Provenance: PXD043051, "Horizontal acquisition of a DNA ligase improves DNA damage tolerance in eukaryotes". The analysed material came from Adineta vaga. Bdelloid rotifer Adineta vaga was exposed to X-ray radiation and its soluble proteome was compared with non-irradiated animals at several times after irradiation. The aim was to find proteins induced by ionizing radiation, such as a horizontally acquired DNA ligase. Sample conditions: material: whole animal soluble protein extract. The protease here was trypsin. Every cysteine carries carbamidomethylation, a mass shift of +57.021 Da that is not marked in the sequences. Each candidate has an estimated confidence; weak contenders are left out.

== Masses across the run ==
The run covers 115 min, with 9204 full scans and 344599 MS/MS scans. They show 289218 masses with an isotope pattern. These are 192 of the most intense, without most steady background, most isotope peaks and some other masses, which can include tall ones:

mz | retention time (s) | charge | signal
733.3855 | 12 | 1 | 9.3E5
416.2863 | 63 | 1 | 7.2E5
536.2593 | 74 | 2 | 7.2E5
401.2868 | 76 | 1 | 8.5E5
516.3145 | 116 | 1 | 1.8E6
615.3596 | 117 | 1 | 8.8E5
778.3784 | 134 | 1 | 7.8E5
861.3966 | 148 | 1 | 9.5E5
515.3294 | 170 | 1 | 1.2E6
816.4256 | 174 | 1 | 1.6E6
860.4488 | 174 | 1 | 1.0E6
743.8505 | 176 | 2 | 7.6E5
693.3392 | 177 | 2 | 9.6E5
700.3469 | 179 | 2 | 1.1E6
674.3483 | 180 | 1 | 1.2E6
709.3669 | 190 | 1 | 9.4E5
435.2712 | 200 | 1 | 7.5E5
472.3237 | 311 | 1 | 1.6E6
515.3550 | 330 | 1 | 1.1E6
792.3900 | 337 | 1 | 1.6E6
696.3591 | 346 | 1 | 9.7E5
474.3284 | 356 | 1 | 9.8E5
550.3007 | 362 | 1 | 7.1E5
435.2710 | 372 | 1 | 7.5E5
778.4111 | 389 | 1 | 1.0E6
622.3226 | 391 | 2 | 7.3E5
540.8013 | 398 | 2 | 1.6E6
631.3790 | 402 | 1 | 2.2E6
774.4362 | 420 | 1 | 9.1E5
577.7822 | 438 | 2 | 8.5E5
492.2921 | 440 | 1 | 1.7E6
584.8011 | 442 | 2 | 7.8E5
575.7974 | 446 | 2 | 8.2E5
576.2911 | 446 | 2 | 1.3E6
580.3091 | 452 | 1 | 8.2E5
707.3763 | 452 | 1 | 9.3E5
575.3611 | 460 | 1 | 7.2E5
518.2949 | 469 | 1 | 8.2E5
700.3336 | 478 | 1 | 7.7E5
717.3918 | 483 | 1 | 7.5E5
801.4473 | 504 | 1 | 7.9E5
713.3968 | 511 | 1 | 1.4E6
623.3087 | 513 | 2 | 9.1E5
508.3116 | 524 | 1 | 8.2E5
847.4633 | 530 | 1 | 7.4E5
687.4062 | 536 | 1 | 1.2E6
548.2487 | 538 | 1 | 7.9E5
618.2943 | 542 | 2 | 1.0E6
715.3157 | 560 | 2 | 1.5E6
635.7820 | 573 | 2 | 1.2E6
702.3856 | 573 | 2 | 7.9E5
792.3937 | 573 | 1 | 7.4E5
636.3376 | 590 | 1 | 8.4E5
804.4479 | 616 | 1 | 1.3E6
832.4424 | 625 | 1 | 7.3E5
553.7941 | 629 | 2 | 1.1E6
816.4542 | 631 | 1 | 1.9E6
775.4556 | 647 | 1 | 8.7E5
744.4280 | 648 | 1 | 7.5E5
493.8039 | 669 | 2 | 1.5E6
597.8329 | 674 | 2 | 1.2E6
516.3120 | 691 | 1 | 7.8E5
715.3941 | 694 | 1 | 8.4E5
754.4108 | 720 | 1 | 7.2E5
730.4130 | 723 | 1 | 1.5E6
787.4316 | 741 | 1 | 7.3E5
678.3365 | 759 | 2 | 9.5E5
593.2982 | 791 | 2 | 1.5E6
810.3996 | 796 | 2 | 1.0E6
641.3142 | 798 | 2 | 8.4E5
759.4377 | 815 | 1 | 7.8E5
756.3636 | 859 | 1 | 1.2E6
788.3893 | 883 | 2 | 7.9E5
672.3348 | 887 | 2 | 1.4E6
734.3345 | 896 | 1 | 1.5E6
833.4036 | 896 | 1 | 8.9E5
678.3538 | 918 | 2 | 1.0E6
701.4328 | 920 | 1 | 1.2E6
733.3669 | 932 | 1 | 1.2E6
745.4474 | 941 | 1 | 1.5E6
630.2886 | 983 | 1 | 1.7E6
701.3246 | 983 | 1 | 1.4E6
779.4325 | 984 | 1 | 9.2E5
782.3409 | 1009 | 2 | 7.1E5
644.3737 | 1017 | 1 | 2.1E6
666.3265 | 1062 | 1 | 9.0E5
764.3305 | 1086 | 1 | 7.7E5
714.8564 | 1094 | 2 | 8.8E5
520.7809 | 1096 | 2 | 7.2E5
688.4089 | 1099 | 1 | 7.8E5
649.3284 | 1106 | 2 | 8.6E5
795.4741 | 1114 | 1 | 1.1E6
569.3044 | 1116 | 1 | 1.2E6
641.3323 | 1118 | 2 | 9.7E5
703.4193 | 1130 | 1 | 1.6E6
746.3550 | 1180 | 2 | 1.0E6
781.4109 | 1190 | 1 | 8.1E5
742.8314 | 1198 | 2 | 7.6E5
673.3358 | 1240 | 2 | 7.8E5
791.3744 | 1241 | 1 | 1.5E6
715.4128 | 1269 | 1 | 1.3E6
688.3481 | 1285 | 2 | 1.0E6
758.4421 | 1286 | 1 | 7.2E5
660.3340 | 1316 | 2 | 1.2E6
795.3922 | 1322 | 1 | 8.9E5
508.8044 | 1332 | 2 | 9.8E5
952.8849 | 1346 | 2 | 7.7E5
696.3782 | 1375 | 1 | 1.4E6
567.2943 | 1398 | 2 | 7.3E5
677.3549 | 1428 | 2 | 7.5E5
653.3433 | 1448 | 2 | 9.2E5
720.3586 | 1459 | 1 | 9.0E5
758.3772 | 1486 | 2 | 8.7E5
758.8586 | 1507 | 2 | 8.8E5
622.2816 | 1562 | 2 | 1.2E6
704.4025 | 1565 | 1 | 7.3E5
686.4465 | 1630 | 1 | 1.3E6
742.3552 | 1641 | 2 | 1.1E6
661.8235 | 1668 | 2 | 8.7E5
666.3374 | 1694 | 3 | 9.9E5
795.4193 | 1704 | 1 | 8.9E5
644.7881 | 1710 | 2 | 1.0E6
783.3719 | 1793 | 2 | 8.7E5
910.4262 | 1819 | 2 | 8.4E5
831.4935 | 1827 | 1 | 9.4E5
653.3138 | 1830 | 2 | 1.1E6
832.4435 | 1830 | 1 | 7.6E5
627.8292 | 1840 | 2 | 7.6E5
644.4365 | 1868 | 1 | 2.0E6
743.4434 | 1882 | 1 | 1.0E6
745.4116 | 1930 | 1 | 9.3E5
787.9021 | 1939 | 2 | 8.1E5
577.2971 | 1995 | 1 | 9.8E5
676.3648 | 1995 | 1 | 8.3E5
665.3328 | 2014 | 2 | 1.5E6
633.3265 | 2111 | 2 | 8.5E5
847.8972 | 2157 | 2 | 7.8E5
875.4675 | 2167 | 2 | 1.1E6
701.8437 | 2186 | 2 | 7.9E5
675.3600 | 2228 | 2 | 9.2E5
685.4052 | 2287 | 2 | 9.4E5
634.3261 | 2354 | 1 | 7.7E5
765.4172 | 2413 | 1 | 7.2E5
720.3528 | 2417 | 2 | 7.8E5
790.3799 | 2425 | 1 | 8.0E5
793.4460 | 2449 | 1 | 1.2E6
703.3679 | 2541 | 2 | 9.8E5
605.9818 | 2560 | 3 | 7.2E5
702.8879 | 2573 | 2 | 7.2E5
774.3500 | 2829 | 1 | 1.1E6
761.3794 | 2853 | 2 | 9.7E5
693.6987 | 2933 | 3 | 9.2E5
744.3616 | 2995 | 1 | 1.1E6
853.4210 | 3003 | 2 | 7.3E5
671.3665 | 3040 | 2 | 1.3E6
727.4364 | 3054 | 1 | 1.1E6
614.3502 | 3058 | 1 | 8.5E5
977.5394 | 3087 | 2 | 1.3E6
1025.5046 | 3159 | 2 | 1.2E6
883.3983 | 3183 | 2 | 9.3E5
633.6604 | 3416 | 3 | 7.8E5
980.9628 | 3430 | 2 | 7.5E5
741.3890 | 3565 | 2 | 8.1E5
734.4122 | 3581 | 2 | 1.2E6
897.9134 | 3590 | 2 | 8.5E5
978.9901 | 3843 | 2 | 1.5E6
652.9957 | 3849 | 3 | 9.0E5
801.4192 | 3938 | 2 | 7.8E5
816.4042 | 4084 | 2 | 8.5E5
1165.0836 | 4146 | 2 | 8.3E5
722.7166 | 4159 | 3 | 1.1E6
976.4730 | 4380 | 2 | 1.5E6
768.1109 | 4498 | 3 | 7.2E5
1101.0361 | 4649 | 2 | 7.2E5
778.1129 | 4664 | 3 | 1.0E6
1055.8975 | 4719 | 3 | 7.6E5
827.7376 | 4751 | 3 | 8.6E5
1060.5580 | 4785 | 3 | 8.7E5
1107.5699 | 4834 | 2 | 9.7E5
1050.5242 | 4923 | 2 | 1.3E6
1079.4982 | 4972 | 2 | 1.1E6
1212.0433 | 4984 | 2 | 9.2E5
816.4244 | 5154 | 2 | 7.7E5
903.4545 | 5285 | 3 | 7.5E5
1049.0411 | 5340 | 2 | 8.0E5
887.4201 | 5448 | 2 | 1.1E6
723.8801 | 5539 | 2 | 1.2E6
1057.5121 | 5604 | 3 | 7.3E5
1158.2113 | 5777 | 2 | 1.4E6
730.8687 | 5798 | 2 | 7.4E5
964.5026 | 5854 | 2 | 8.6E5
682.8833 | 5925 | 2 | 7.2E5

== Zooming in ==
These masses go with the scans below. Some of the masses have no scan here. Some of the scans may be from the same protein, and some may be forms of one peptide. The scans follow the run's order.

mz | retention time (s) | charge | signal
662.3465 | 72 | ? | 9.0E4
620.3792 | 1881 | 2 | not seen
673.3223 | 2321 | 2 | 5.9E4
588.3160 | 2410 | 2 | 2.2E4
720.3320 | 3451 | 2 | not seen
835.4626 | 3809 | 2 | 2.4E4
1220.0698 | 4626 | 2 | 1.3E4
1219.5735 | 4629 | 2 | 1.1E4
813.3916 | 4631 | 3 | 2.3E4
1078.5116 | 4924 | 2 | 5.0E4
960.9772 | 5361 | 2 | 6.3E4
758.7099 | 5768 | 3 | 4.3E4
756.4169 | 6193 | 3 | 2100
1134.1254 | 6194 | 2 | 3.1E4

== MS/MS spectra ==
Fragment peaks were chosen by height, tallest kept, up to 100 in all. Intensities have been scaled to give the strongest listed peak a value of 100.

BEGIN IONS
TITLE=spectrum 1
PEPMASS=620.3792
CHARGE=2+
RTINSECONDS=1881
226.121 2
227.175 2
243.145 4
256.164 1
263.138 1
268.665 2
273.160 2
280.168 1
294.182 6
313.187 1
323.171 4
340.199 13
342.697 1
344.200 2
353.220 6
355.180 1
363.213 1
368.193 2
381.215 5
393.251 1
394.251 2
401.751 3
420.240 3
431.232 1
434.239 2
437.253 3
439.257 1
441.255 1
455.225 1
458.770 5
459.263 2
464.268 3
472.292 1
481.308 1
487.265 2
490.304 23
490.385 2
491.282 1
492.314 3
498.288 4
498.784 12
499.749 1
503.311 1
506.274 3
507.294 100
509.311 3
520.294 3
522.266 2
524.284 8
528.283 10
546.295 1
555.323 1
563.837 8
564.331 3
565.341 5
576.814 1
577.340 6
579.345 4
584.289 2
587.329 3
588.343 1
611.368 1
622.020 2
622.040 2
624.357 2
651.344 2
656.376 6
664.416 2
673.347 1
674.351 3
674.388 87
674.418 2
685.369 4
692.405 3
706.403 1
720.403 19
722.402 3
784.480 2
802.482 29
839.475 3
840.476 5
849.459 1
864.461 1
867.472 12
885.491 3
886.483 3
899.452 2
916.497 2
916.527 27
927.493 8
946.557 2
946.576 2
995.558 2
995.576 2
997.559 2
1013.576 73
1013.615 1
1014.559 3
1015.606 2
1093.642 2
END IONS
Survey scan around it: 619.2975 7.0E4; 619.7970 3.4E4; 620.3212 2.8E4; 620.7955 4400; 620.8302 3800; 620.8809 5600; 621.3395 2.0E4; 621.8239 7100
Peak annotations:
b2 227.175
int. NK 243.145
y5-H2O(2+) 280.168
y2 294.182
int. KPS 313.187
int. PNK 340.199
int. PVF 344.200
int. PSPV 381.215
y3 393.251
int. SPVF 431.232
int. PNKP 437.253
y8(2+) 458.770
y4-H2O 472.292
y4 490.304
y9-H2O(2+) 498.288
y9-NH3(2+) 498.784
y9(2+) 507.294
int. PNKPS 524.284
int. PSPVF 528.283
y10-NH3(2+) 555.323
y10(2+) 563.837
y5 577.340
p-H2O(2+) 611.368
y6-H2O 656.376
y6 674.388
y7-H2O 784.480
y7 802.482
y8 916.527
b9 946.576
y9 1013.576
b10 1093.642
Ranking:
#1 LLPNKPSPVFK | very high, 99%
Source protein: MIF4G domain-containing protein (XAT740_LOCUS45282, A0A815Z5A5, Adineta ricciae)

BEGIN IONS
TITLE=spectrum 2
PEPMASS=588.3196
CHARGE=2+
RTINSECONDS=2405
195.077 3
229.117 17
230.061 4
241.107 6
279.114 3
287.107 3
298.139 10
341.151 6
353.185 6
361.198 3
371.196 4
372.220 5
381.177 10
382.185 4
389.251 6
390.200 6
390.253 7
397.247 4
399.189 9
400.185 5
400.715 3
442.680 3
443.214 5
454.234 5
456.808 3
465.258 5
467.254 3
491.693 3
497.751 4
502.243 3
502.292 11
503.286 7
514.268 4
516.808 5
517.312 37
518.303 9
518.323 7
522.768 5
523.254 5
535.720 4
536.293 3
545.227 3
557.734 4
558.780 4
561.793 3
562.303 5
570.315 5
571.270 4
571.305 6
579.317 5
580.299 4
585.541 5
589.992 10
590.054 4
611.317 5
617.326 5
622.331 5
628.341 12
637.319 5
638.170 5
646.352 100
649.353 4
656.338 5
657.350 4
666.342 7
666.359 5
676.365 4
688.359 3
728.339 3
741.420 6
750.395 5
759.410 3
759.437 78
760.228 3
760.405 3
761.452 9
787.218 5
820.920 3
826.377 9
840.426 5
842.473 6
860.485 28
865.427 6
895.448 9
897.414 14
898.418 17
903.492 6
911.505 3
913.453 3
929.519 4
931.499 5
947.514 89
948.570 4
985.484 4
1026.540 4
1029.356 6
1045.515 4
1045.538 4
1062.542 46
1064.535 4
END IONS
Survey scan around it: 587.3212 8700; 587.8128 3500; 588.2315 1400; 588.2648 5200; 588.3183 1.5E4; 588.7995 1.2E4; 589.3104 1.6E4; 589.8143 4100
Peak annotations:
b2 229.117
b3-H2O 298.139
int. LEQ-H2O 353.185
int. LEQ 371.196
y3-NH3 372.220
y3 389.251
b4-H2O 399.189
y8-H2O(2+) 465.258
y4 517.312
y9-H2O(2+) 522.768
p-H2O(2+) 579.317
y5-H2O 628.341
y5 646.352
y6-H2O 741.420
y6 759.437
y7-H2O 842.473
y7 860.485
y8 947.514
y9-NH3 1045.515
y9 1062.542
Ranking:
#1 IDSTLEQTLR | very high, 99%
Source protein: MIF4G domain-containing protein (XAT740_LOCUS45282, A0A815Z5A5, Adineta ricciae)
Another precursor seems to contribute: MFACYIGGEK [z=2] - b2 279.114, y4 390.200, y5 503.286, y6 666.342, y7 826.377, y8 897.414

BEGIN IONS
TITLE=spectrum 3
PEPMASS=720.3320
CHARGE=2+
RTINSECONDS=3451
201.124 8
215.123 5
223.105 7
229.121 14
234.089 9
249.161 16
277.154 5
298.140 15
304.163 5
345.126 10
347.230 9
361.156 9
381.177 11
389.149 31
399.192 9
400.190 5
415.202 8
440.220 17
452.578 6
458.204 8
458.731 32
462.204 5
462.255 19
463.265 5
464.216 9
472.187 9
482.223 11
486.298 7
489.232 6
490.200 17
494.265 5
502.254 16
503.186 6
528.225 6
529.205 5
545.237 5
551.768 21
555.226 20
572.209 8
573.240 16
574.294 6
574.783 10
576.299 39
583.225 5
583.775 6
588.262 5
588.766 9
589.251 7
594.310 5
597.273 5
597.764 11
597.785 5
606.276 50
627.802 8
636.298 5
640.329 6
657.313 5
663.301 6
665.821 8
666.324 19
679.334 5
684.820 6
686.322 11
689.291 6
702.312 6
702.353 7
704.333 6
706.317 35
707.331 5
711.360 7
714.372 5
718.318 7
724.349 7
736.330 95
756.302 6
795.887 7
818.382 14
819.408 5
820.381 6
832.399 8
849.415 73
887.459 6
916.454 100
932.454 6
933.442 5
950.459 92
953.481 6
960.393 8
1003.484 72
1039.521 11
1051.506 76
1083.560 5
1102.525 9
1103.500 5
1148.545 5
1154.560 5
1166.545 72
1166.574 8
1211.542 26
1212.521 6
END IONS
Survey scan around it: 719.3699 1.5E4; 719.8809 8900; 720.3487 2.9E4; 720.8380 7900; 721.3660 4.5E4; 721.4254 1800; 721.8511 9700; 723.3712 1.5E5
Peak annotations:
a2 201.124
b2 229.121
y3 347.230
a3 361.156
b3 389.149
a4 462.204
y4 462.255
b4-H2O 472.187
b4 490.200
b5-H2O 573.240
y5 576.299
y10-H2O(2+) 597.273
y10-NH3(2+) 597.764
y10(2+) 606.276
b6-H2O 686.322
b6 704.333
y6-H2O 718.318
y6 736.330
y7-NH3 832.399
y7 849.415
y8-H2O 932.454
y8-NH3 933.442
y8 950.459
b8-H2O 960.393
y9 1051.506
y10 1211.542
Ranking:
#1 DLCTTICNDLSK | moderate, 65%
#2 DLCTTLCNDLSK | very low, 35%
Source protein: MIF4G domain-containing protein (XAT740_LOCUS45282, A0A815Z5A5, Adineta ricciae)

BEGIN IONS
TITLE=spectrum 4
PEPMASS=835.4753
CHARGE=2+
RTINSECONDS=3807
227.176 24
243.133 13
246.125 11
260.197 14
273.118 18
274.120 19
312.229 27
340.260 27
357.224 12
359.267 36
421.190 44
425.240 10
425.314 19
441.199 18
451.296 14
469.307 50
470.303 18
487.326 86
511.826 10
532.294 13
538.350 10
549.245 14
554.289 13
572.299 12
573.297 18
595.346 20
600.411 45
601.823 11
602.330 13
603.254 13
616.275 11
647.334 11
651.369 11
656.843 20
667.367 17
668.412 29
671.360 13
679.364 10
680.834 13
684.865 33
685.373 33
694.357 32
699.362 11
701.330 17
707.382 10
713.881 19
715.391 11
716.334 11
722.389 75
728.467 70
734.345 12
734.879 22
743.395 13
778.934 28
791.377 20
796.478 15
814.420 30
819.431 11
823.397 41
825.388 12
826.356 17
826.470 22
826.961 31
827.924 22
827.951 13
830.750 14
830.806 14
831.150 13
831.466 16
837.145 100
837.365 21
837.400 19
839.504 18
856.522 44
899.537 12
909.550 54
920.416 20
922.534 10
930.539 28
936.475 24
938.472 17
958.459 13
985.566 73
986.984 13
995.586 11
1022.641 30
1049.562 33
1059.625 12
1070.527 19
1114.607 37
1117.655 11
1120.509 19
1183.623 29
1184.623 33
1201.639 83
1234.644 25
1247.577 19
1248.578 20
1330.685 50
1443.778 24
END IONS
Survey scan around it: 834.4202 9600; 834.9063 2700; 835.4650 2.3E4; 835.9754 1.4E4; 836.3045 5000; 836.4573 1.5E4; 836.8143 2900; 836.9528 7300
Peak annotations:
b2 227.176
int. IE 243.133
y2 260.197
b3 340.260
y3 359.267
b4-H2O 451.296
b4 469.307
y4-NH3 470.303
y4 487.326
y5 600.411
y11-H2O(2+) 656.843
b6-H2O 667.367
b6 685.373
y12-NH3(2+) 713.881
y12(2+) 722.389
y6 728.467
y13(2+) 778.934
b7 814.420
p-H2O(2+) 826.470
p-NH3(2+) 826.961
y7-NH3 839.504
y7 856.522
y8 985.566
b9 1070.527
y9 1114.607
b10 1183.623
y10-NH3 1184.623
y10 1201.639
y11 1330.685
y12 1443.778
Ranking:
#1 ILIESEEQQIQVLK | very high, 99%
Source protein: MIF4G domain-containing protein (XAT740_LOCUS45282, A0A815Z5A5, Adineta ricciae)

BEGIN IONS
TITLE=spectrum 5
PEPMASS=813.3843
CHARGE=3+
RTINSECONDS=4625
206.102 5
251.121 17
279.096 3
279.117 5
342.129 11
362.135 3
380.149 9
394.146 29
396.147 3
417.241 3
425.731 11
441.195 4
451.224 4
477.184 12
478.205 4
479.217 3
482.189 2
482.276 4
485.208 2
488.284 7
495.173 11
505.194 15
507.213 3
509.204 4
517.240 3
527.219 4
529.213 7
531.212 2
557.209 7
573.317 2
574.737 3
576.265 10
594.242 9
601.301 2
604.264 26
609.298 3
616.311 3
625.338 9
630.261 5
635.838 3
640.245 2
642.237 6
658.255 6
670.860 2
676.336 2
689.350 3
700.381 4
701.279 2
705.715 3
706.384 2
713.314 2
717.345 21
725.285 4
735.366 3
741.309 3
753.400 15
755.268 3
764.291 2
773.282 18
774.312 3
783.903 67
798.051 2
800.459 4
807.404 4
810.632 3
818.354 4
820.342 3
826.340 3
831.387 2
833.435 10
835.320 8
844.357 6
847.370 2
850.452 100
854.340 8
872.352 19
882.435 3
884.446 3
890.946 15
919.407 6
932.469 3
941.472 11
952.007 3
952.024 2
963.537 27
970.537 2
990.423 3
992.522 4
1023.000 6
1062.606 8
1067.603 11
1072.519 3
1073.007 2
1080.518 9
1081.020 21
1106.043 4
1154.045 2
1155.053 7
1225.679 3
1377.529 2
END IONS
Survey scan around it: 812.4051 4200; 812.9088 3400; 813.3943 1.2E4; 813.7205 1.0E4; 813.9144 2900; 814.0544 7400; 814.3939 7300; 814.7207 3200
Peak annotations:
a2 251.121
b2 279.117
b3 394.146
y3 417.241
y8(2+) 425.731
int. DVPE 441.195
int. YTDV 479.217
y9(2+) 482.276
y4 488.284
int. DYTD 495.173
a4 529.213
b4 557.209
y5 625.338
a5 630.261
b5-H2O 640.245
b5 658.255
y7 753.400
b6-H2O 755.268
b6 773.282
y8-NH3 833.435
a7 844.357
y8 850.452
b7-H2O 854.340
b7 872.352
y9 963.537
y10 1062.606
Ranking:
#1 MFDYTDVPEEFVLPGAHAIER at M+2 | high, 90%
Source protein: MIF4G domain-containing protein (XAT740_LOCUS45282, A0A815Z5A5, Adineta ricciae)

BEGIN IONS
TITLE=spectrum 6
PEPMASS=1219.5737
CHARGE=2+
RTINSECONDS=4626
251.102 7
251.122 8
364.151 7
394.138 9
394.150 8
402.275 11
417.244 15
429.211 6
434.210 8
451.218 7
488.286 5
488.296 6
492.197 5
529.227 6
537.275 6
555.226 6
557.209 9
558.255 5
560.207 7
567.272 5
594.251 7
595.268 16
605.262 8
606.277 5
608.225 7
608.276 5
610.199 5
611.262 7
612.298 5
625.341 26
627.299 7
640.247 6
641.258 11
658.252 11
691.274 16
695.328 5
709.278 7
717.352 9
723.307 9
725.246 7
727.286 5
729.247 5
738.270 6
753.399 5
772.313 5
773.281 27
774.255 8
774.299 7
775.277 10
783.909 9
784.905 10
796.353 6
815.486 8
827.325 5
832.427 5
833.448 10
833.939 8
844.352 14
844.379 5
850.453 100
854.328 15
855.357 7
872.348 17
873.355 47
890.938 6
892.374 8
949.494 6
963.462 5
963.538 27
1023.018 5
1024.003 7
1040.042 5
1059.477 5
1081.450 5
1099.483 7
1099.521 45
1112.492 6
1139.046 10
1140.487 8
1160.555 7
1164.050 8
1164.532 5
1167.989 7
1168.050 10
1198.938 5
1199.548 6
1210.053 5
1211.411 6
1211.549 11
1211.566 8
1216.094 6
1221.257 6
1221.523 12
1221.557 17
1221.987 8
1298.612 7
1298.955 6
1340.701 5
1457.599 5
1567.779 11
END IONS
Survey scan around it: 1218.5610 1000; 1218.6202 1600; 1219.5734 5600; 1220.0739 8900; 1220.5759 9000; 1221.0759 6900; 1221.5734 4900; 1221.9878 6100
Peak annotations:
a2 251.122
b3 394.138
y3 417.244
y4 488.286
b4 557.209
y5 625.341
b5-H2O 640.247
b5 658.252
y7 753.399
b6 773.281
a7 844.352
y8 850.453
b7-H2O 854.328
b7 872.348
b7 iso1 873.355
y9 963.538
p-NH3(2+) 1210.053
Ranking:
#1 MFDYTDVPEEFVLPGAHAIER at M+2 | high, 90%
Source protein: MIF4G domain-containing protein (XAT740_LOCUS45282, A0A815Z5A5, Adineta ricciae)

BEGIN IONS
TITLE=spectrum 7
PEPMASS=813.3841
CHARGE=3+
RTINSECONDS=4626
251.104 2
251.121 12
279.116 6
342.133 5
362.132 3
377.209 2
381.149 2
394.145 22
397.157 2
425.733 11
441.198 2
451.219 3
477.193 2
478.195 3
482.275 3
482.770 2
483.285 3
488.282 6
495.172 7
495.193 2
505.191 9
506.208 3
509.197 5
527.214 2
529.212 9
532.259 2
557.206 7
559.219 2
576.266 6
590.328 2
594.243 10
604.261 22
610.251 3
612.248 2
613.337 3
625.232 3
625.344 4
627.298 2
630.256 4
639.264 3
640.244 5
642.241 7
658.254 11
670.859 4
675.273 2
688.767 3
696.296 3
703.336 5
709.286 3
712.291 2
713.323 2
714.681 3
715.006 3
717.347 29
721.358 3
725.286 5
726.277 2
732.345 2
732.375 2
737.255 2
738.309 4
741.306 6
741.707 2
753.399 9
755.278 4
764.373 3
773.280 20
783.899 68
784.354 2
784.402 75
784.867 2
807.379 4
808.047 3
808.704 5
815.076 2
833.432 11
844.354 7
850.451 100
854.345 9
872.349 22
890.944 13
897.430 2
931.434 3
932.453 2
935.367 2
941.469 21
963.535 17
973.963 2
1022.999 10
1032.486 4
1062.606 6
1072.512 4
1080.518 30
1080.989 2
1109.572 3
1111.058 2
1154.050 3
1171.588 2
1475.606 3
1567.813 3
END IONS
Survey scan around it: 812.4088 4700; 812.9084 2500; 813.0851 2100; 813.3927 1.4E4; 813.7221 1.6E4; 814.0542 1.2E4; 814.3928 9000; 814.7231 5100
Peak annotations:
a2 251.121
b2 279.116
b3 394.145
y8(2+) 425.733
int. DVPE 441.198
y9(2+) 482.275
y4 488.282
int. DYTD 495.172
int. FDYT 527.214
a4 529.212
b4 557.206
y5 625.344
a5 630.256
b5-H2O 640.244
b5 658.254
y7 753.399
b6 773.280
y8-NH3 833.432
a7 844.354
y8 850.451
b7-H2O 854.345
b7 872.349
y9 963.535
y10 1062.606
Ranking:
#1 MFDYTDVPEEFVLPGAHAIER at M+2 | high, 90%
Source protein: MIF4G domain-containing protein (XAT740_LOCUS45282, A0A815Z5A5, Adineta ricciae)

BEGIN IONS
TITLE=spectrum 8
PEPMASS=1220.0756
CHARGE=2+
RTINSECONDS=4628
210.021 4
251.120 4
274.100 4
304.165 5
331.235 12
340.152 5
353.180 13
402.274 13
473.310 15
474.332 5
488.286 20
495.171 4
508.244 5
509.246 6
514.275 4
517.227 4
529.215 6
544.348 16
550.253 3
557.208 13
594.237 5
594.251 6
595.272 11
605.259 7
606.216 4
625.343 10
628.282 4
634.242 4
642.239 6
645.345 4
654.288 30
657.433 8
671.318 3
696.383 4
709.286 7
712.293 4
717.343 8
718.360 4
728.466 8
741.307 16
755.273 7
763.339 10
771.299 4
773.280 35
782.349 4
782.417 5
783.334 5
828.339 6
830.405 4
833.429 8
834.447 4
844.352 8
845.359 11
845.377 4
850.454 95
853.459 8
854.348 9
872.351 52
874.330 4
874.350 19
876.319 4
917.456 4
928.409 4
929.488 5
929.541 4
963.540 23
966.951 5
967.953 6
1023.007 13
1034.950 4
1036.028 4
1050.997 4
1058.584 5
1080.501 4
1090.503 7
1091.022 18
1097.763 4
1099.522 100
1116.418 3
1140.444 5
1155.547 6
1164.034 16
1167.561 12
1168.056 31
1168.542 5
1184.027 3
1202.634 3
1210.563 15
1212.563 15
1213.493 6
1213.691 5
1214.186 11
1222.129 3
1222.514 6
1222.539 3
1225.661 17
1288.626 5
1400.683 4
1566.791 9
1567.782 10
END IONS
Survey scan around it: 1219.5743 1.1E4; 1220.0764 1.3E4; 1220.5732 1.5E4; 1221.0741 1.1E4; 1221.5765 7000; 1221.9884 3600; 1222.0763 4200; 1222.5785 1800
Peak annotations:
a2 251.120
y2 304.165
y4 488.286
int. DYTD 495.171
a4 529.215
b4 557.208
y5 625.343
y6 696.383
b6-H2O 755.273
b6 773.280
y8-NH3 833.429
a7 844.352
a7 iso1 845.359
y8 850.454
b7-H2O 854.348
b7 872.351
y9 963.540
Ranking:
#1 MFDYTDVPEEFVLPGAHAIER at M+3 | high, 90%
Source protein: MIF4G domain-containing protein (XAT740_LOCUS45282, A0A815Z5A5, Adineta ricciae)

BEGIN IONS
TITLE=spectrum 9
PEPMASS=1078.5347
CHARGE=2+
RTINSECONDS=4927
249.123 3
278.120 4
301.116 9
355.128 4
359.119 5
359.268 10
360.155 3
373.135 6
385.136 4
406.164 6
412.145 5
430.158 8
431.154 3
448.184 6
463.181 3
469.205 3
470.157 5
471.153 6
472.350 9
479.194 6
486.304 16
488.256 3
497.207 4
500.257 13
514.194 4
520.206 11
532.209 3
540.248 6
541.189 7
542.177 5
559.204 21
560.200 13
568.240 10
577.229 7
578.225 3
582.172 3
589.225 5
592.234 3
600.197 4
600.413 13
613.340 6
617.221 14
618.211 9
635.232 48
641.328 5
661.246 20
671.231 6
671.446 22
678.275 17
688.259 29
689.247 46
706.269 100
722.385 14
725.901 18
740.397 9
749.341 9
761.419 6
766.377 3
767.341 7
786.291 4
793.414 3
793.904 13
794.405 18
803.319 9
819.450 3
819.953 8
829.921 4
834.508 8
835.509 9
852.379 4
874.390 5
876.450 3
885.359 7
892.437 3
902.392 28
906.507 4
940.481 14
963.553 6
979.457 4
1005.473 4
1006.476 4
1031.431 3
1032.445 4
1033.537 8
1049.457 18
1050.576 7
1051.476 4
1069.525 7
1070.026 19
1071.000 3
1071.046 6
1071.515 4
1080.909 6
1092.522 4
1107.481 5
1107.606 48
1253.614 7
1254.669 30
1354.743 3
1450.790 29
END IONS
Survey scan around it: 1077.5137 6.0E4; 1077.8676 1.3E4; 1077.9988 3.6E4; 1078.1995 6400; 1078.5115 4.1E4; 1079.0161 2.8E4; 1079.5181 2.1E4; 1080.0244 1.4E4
Peak annotations:
a2 249.123
int. NDA 301.116
int. EEN-H2O 355.128
int. END 359.119
y3 359.268
int. EEN 373.135
b3 406.164
int. ENDA 430.158
y4 472.350
b4 520.206
y5 600.413
b5-H2O 617.221
b5-NH3 618.211
b5 635.232
y6 671.446
a6 678.275
b6-H2O 688.259
b6-NH3 689.247
b6 706.269
y13(2+) 725.901
y14(2+) 761.419
b7-NH3 786.291
b7 803.319
y7 834.508
a8 874.390
b8-NH3 885.359
b8 902.392
y17(2+) 940.481
y8 963.553
b9-NH3 1032.445
b9 1049.457
y9 1050.576
p-H2O(2+) 1069.525
p-NH3(2+) 1070.026
y10 1107.606
y11 1254.669
y13 1450.790
Ranking:
#1 FEENDAPVFGSEYAQLLVK | very high, 99%
Source protein: MIF4G domain-containing protein (XAT740_LOCUS45282, A0A815Z5A5, Adineta ricciae)
Another precursor seems to contribute: GIDVQQVSLVINYDLPNNR [z=2] - y4 500.257, y5 613.340, b6 641.328, b7 740.397, y8 1005.473

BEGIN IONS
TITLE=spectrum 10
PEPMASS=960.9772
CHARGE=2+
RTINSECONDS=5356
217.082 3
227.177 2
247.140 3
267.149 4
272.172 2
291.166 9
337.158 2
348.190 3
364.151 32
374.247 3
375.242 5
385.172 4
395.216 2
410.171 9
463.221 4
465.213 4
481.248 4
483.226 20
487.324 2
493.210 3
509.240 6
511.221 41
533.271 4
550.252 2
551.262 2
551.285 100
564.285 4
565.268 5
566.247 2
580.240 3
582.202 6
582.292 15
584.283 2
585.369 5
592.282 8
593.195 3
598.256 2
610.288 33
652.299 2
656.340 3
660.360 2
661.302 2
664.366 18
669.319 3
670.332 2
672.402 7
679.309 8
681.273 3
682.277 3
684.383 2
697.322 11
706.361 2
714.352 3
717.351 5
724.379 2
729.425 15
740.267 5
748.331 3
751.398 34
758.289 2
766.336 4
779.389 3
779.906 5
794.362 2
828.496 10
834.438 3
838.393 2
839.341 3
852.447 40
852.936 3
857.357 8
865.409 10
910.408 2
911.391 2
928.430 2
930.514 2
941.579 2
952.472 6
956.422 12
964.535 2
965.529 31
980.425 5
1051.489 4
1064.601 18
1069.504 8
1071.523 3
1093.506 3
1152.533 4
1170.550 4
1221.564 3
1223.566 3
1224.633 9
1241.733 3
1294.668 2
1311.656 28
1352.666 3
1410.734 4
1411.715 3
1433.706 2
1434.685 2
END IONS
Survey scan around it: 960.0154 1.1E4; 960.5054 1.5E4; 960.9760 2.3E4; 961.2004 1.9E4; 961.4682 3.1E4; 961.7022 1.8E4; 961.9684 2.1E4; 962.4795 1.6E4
Peak annotations: no assignments
Ranking: no peptide assigned

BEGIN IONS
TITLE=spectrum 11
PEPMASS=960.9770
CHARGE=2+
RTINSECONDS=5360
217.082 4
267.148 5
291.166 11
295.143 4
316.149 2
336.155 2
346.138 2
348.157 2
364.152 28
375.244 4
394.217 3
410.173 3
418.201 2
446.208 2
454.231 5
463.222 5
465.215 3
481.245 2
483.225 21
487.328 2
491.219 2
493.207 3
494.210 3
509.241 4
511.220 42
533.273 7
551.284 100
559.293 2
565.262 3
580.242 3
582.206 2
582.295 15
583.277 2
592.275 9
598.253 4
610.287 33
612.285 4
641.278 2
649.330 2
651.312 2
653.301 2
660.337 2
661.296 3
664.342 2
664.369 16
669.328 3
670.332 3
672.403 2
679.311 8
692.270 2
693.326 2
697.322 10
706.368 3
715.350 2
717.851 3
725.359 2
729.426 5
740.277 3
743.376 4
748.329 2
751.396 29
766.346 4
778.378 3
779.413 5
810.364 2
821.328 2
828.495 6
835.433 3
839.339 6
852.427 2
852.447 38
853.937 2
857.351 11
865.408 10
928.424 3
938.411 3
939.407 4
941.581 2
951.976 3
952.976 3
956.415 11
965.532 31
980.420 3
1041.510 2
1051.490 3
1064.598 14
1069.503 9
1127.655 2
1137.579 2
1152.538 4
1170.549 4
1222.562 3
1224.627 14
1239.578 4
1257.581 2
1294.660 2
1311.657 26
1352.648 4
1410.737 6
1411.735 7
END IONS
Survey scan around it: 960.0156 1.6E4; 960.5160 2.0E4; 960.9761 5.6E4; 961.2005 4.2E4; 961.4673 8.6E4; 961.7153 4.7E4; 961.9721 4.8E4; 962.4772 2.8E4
Peak annotations: no assignments
Ranking: none found

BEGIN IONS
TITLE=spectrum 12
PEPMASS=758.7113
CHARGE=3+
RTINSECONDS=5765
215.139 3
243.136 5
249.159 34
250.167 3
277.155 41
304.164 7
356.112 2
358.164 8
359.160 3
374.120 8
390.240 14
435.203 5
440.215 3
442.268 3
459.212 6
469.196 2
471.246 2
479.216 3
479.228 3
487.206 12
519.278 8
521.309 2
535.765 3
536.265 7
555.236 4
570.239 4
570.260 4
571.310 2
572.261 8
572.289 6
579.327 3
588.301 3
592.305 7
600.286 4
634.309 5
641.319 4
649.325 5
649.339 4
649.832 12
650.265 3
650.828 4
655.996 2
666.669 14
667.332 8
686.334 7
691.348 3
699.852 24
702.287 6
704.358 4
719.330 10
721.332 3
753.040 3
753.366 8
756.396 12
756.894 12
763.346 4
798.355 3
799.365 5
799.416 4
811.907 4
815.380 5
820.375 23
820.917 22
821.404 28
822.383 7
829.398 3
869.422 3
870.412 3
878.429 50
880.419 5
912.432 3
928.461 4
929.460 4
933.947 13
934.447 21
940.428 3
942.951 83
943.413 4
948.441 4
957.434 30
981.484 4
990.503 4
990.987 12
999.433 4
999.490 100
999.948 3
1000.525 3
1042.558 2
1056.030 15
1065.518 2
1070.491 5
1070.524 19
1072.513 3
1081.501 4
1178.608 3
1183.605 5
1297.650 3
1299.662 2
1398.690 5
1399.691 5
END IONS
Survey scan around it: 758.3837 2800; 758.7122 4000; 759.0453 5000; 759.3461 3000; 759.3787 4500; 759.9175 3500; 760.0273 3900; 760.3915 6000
Peak annotations: no assignments
Ranking: unassigned

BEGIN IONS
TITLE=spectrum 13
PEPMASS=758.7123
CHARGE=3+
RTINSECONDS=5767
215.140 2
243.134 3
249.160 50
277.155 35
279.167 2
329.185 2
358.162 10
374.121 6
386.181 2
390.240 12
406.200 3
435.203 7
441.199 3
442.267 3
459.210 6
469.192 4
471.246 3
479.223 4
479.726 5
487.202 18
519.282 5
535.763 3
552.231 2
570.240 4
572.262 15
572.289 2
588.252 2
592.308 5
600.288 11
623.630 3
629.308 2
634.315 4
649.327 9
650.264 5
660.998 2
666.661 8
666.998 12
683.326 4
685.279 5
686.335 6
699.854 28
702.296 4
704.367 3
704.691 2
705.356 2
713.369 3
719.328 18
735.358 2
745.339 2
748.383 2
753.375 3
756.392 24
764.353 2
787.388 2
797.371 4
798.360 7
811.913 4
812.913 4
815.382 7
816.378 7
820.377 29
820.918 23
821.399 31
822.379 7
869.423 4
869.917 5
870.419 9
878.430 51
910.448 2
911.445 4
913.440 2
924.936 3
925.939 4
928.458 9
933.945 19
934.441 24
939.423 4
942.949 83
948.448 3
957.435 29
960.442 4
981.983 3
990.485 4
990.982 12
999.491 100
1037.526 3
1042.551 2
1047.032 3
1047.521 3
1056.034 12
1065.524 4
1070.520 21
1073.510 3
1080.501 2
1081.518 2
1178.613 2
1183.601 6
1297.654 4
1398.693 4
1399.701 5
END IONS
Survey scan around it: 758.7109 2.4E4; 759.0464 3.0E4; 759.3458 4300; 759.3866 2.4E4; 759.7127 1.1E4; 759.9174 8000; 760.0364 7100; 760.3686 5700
Peak annotations: no assignments
Ranking: unknown

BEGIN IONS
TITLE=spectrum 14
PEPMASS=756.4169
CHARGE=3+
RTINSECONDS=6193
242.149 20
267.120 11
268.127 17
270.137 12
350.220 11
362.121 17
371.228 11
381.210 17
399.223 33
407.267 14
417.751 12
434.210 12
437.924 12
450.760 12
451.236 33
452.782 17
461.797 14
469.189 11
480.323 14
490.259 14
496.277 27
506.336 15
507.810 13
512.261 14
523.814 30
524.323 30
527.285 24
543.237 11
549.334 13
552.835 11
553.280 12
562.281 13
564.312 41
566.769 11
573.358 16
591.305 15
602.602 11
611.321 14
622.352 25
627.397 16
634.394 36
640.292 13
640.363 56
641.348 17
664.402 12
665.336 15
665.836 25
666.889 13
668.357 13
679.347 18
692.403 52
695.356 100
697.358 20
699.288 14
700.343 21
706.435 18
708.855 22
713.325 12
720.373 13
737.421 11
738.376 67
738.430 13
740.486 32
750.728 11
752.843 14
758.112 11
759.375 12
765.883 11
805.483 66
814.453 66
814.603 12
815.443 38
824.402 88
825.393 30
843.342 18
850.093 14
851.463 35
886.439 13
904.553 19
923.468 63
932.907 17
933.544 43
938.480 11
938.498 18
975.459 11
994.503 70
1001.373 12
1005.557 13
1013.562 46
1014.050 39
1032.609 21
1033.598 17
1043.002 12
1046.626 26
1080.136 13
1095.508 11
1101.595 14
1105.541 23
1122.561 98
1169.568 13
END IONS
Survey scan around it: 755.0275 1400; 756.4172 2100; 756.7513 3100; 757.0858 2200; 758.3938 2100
Peak annotations:
b2 242.149
int. PSTL 399.223
int. LPPV 407.267
y3-NH3 434.210
y3 451.236
int. PSTLP 496.277
int. PPVLV 506.336
b5 527.285
y9-NH3(2+) 553.280
y4 564.312
y10(2+) 611.321
b6-H2O 622.352
int. PPVLVQ 634.394
b6 640.363
y5 695.356
b7 737.421
y14(2+) 814.453
y6 824.402
y7 923.468
b9 933.544
y8 994.503
y18(2+) 1013.562
b10 1046.626
y9-NH3 1105.541
y9 1122.561
Ranking:
#1 LQPSTLPPVLVQAVEMIFER | moderate, 65%
#2 LQPSTLPPVLVQAVEMLFER | very low, 35%
Source protein: MIF4G domain-containing protein (XAT740_LOCUS45282, A0A815Z5A5, Adineta ricciae)

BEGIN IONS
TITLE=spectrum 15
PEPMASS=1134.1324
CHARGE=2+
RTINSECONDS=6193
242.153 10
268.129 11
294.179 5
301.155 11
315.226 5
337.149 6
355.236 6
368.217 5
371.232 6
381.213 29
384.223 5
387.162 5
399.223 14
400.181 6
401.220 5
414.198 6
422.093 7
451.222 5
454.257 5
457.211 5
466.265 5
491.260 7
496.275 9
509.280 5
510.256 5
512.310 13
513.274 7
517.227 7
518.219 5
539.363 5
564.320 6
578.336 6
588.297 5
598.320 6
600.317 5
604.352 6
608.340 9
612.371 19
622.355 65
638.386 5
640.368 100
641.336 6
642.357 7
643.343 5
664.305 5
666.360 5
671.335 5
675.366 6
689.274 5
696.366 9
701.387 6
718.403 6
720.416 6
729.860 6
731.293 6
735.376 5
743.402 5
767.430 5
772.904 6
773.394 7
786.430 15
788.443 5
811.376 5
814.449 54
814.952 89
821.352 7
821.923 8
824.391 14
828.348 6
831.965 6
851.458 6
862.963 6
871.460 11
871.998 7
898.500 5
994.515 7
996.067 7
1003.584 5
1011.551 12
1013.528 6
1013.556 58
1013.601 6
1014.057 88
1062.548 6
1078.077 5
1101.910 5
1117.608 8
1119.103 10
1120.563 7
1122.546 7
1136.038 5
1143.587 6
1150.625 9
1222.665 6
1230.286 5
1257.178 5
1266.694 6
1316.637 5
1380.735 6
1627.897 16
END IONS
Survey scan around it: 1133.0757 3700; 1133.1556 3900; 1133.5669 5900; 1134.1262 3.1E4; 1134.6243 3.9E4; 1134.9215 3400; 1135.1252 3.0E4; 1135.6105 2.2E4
Peak annotations:
b2 242.153
int. PSTL 399.223
int. QPST 414.198
y3 451.222
int. PSTLP 496.275
b5-H2O 509.280
b5-NH3 510.256
y4 564.320
a6 612.371
b6-H2O 622.355
b6 640.368
y14(2+) 814.449
y14(2+) iso1 814.952
y6 824.391
y8 994.515
y18(2+) 1013.556
y18(2+) iso1 1014.057
y9 1122.546
y14 1627.897
Ranking:
#1 LQPSTLPPVLVQAVEMIFER | low, 60%
#2 LQPSTLPPVLVQAVEMLFER | very low, 30%
Source protein: MIF4G domain-containing protein (XAT740_LOCUS45282, A0A815Z5A5, Adineta ricciae)

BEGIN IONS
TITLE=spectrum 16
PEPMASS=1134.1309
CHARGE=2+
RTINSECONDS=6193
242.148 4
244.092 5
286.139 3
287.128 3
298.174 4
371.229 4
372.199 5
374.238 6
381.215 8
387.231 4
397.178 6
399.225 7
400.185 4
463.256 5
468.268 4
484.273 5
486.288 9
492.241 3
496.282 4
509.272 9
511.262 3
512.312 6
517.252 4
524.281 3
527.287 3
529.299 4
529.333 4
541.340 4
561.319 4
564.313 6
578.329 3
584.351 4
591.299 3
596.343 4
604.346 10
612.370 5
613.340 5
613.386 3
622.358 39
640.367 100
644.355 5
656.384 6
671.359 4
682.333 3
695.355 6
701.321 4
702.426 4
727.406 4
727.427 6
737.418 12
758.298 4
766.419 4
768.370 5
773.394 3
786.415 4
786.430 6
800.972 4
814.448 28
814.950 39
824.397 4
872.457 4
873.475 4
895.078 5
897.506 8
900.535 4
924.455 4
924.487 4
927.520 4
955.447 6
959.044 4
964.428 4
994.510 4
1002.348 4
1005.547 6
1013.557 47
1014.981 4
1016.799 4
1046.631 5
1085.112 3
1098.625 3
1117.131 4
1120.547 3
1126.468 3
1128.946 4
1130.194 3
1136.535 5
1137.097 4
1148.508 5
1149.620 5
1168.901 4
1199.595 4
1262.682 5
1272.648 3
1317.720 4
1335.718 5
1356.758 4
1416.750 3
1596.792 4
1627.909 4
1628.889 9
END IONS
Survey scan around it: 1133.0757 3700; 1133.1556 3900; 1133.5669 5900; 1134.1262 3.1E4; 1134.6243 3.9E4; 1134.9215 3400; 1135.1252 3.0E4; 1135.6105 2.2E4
Peak annotations:
b2 242.148
int. PST 286.139
int. PSTL 399.225
b5-H2O 509.272
b5 527.287
y4 564.313
a6 612.370
b6-H2O 622.358
b6 640.367
y5 695.355
b7 737.418
y14(2+) 814.448
y14(2+) iso1 814.950
y6 824.397
y8 994.510
y18(2+) 1013.557
b10 1046.631
y12-NH3 1416.750
y14 1627.909
Ranking:
#1 LQPSTLPPVLVQAVEMIFER | low, 60%
#2 LQPSTLPPVLVQAVEMLFER | very low, 30%
Source protein: MIF4G domain-containing protein (XAT740_LOCUS45282, A0A815Z5A5, Adineta ricciae)

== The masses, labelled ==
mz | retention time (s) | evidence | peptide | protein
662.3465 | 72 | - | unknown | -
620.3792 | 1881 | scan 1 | LLPNKPSPVFK | MIF4G domain-containing protein (A0A815Z5A5)
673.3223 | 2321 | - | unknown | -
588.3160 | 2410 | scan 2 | IDSTLEQTLR | MIF4G domain-containing protein (A0A815Z5A5)
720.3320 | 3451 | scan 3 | DLCTTICNDLSK (I or L uncertain) | MIF4G domain-containing protein (A0A815Z5A5)
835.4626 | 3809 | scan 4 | ILIESEEQQIQVLK | MIF4G domain-containing protein (A0A815Z5A5)
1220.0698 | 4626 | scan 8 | MFDYTDVPEEFVLPGAHAIER at M+3 | MIF4G domain-containing protein (A0A815Z5A5)
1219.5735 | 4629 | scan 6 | MFDYTDVPEEFVLPGAHAIER at M+2 | MIF4G domain-containing protein (A0A815Z5A5)
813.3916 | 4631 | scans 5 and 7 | MFDYTDVPEEFVLPGAHAIER at M+2 | MIF4G domain-containing protein (A0A815Z5A5)
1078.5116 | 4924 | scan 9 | FEENDAPVFGSEYAQLLVK | MIF4G domain-containing protein (A0A815Z5A5)
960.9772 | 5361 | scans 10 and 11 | unknown | -
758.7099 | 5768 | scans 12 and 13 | unknown | -
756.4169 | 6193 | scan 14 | LQPSTLPPVLVQAVEMIFER (I or L uncertain) | MIF4G domain-containing protein (A0A815Z5A5)
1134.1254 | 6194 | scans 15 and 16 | LQPSTLPPVLVQAVEMIFER (I or L uncertain) | MIF4G domain-containing protein (A0A815Z5A5)

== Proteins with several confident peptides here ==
- Scans 1, 2, 3, 4, 5, 6, 7, 8, 9, 14, 15 and 16: 7 peptides of MIF4G domain-containing protein (XAT740_LOCUS45282, A0A815Z5A5, Adineta ricciae). These scans cover residues 96-117, 349-369, 440-459, 534-563 and 644-657 of its 932 residues.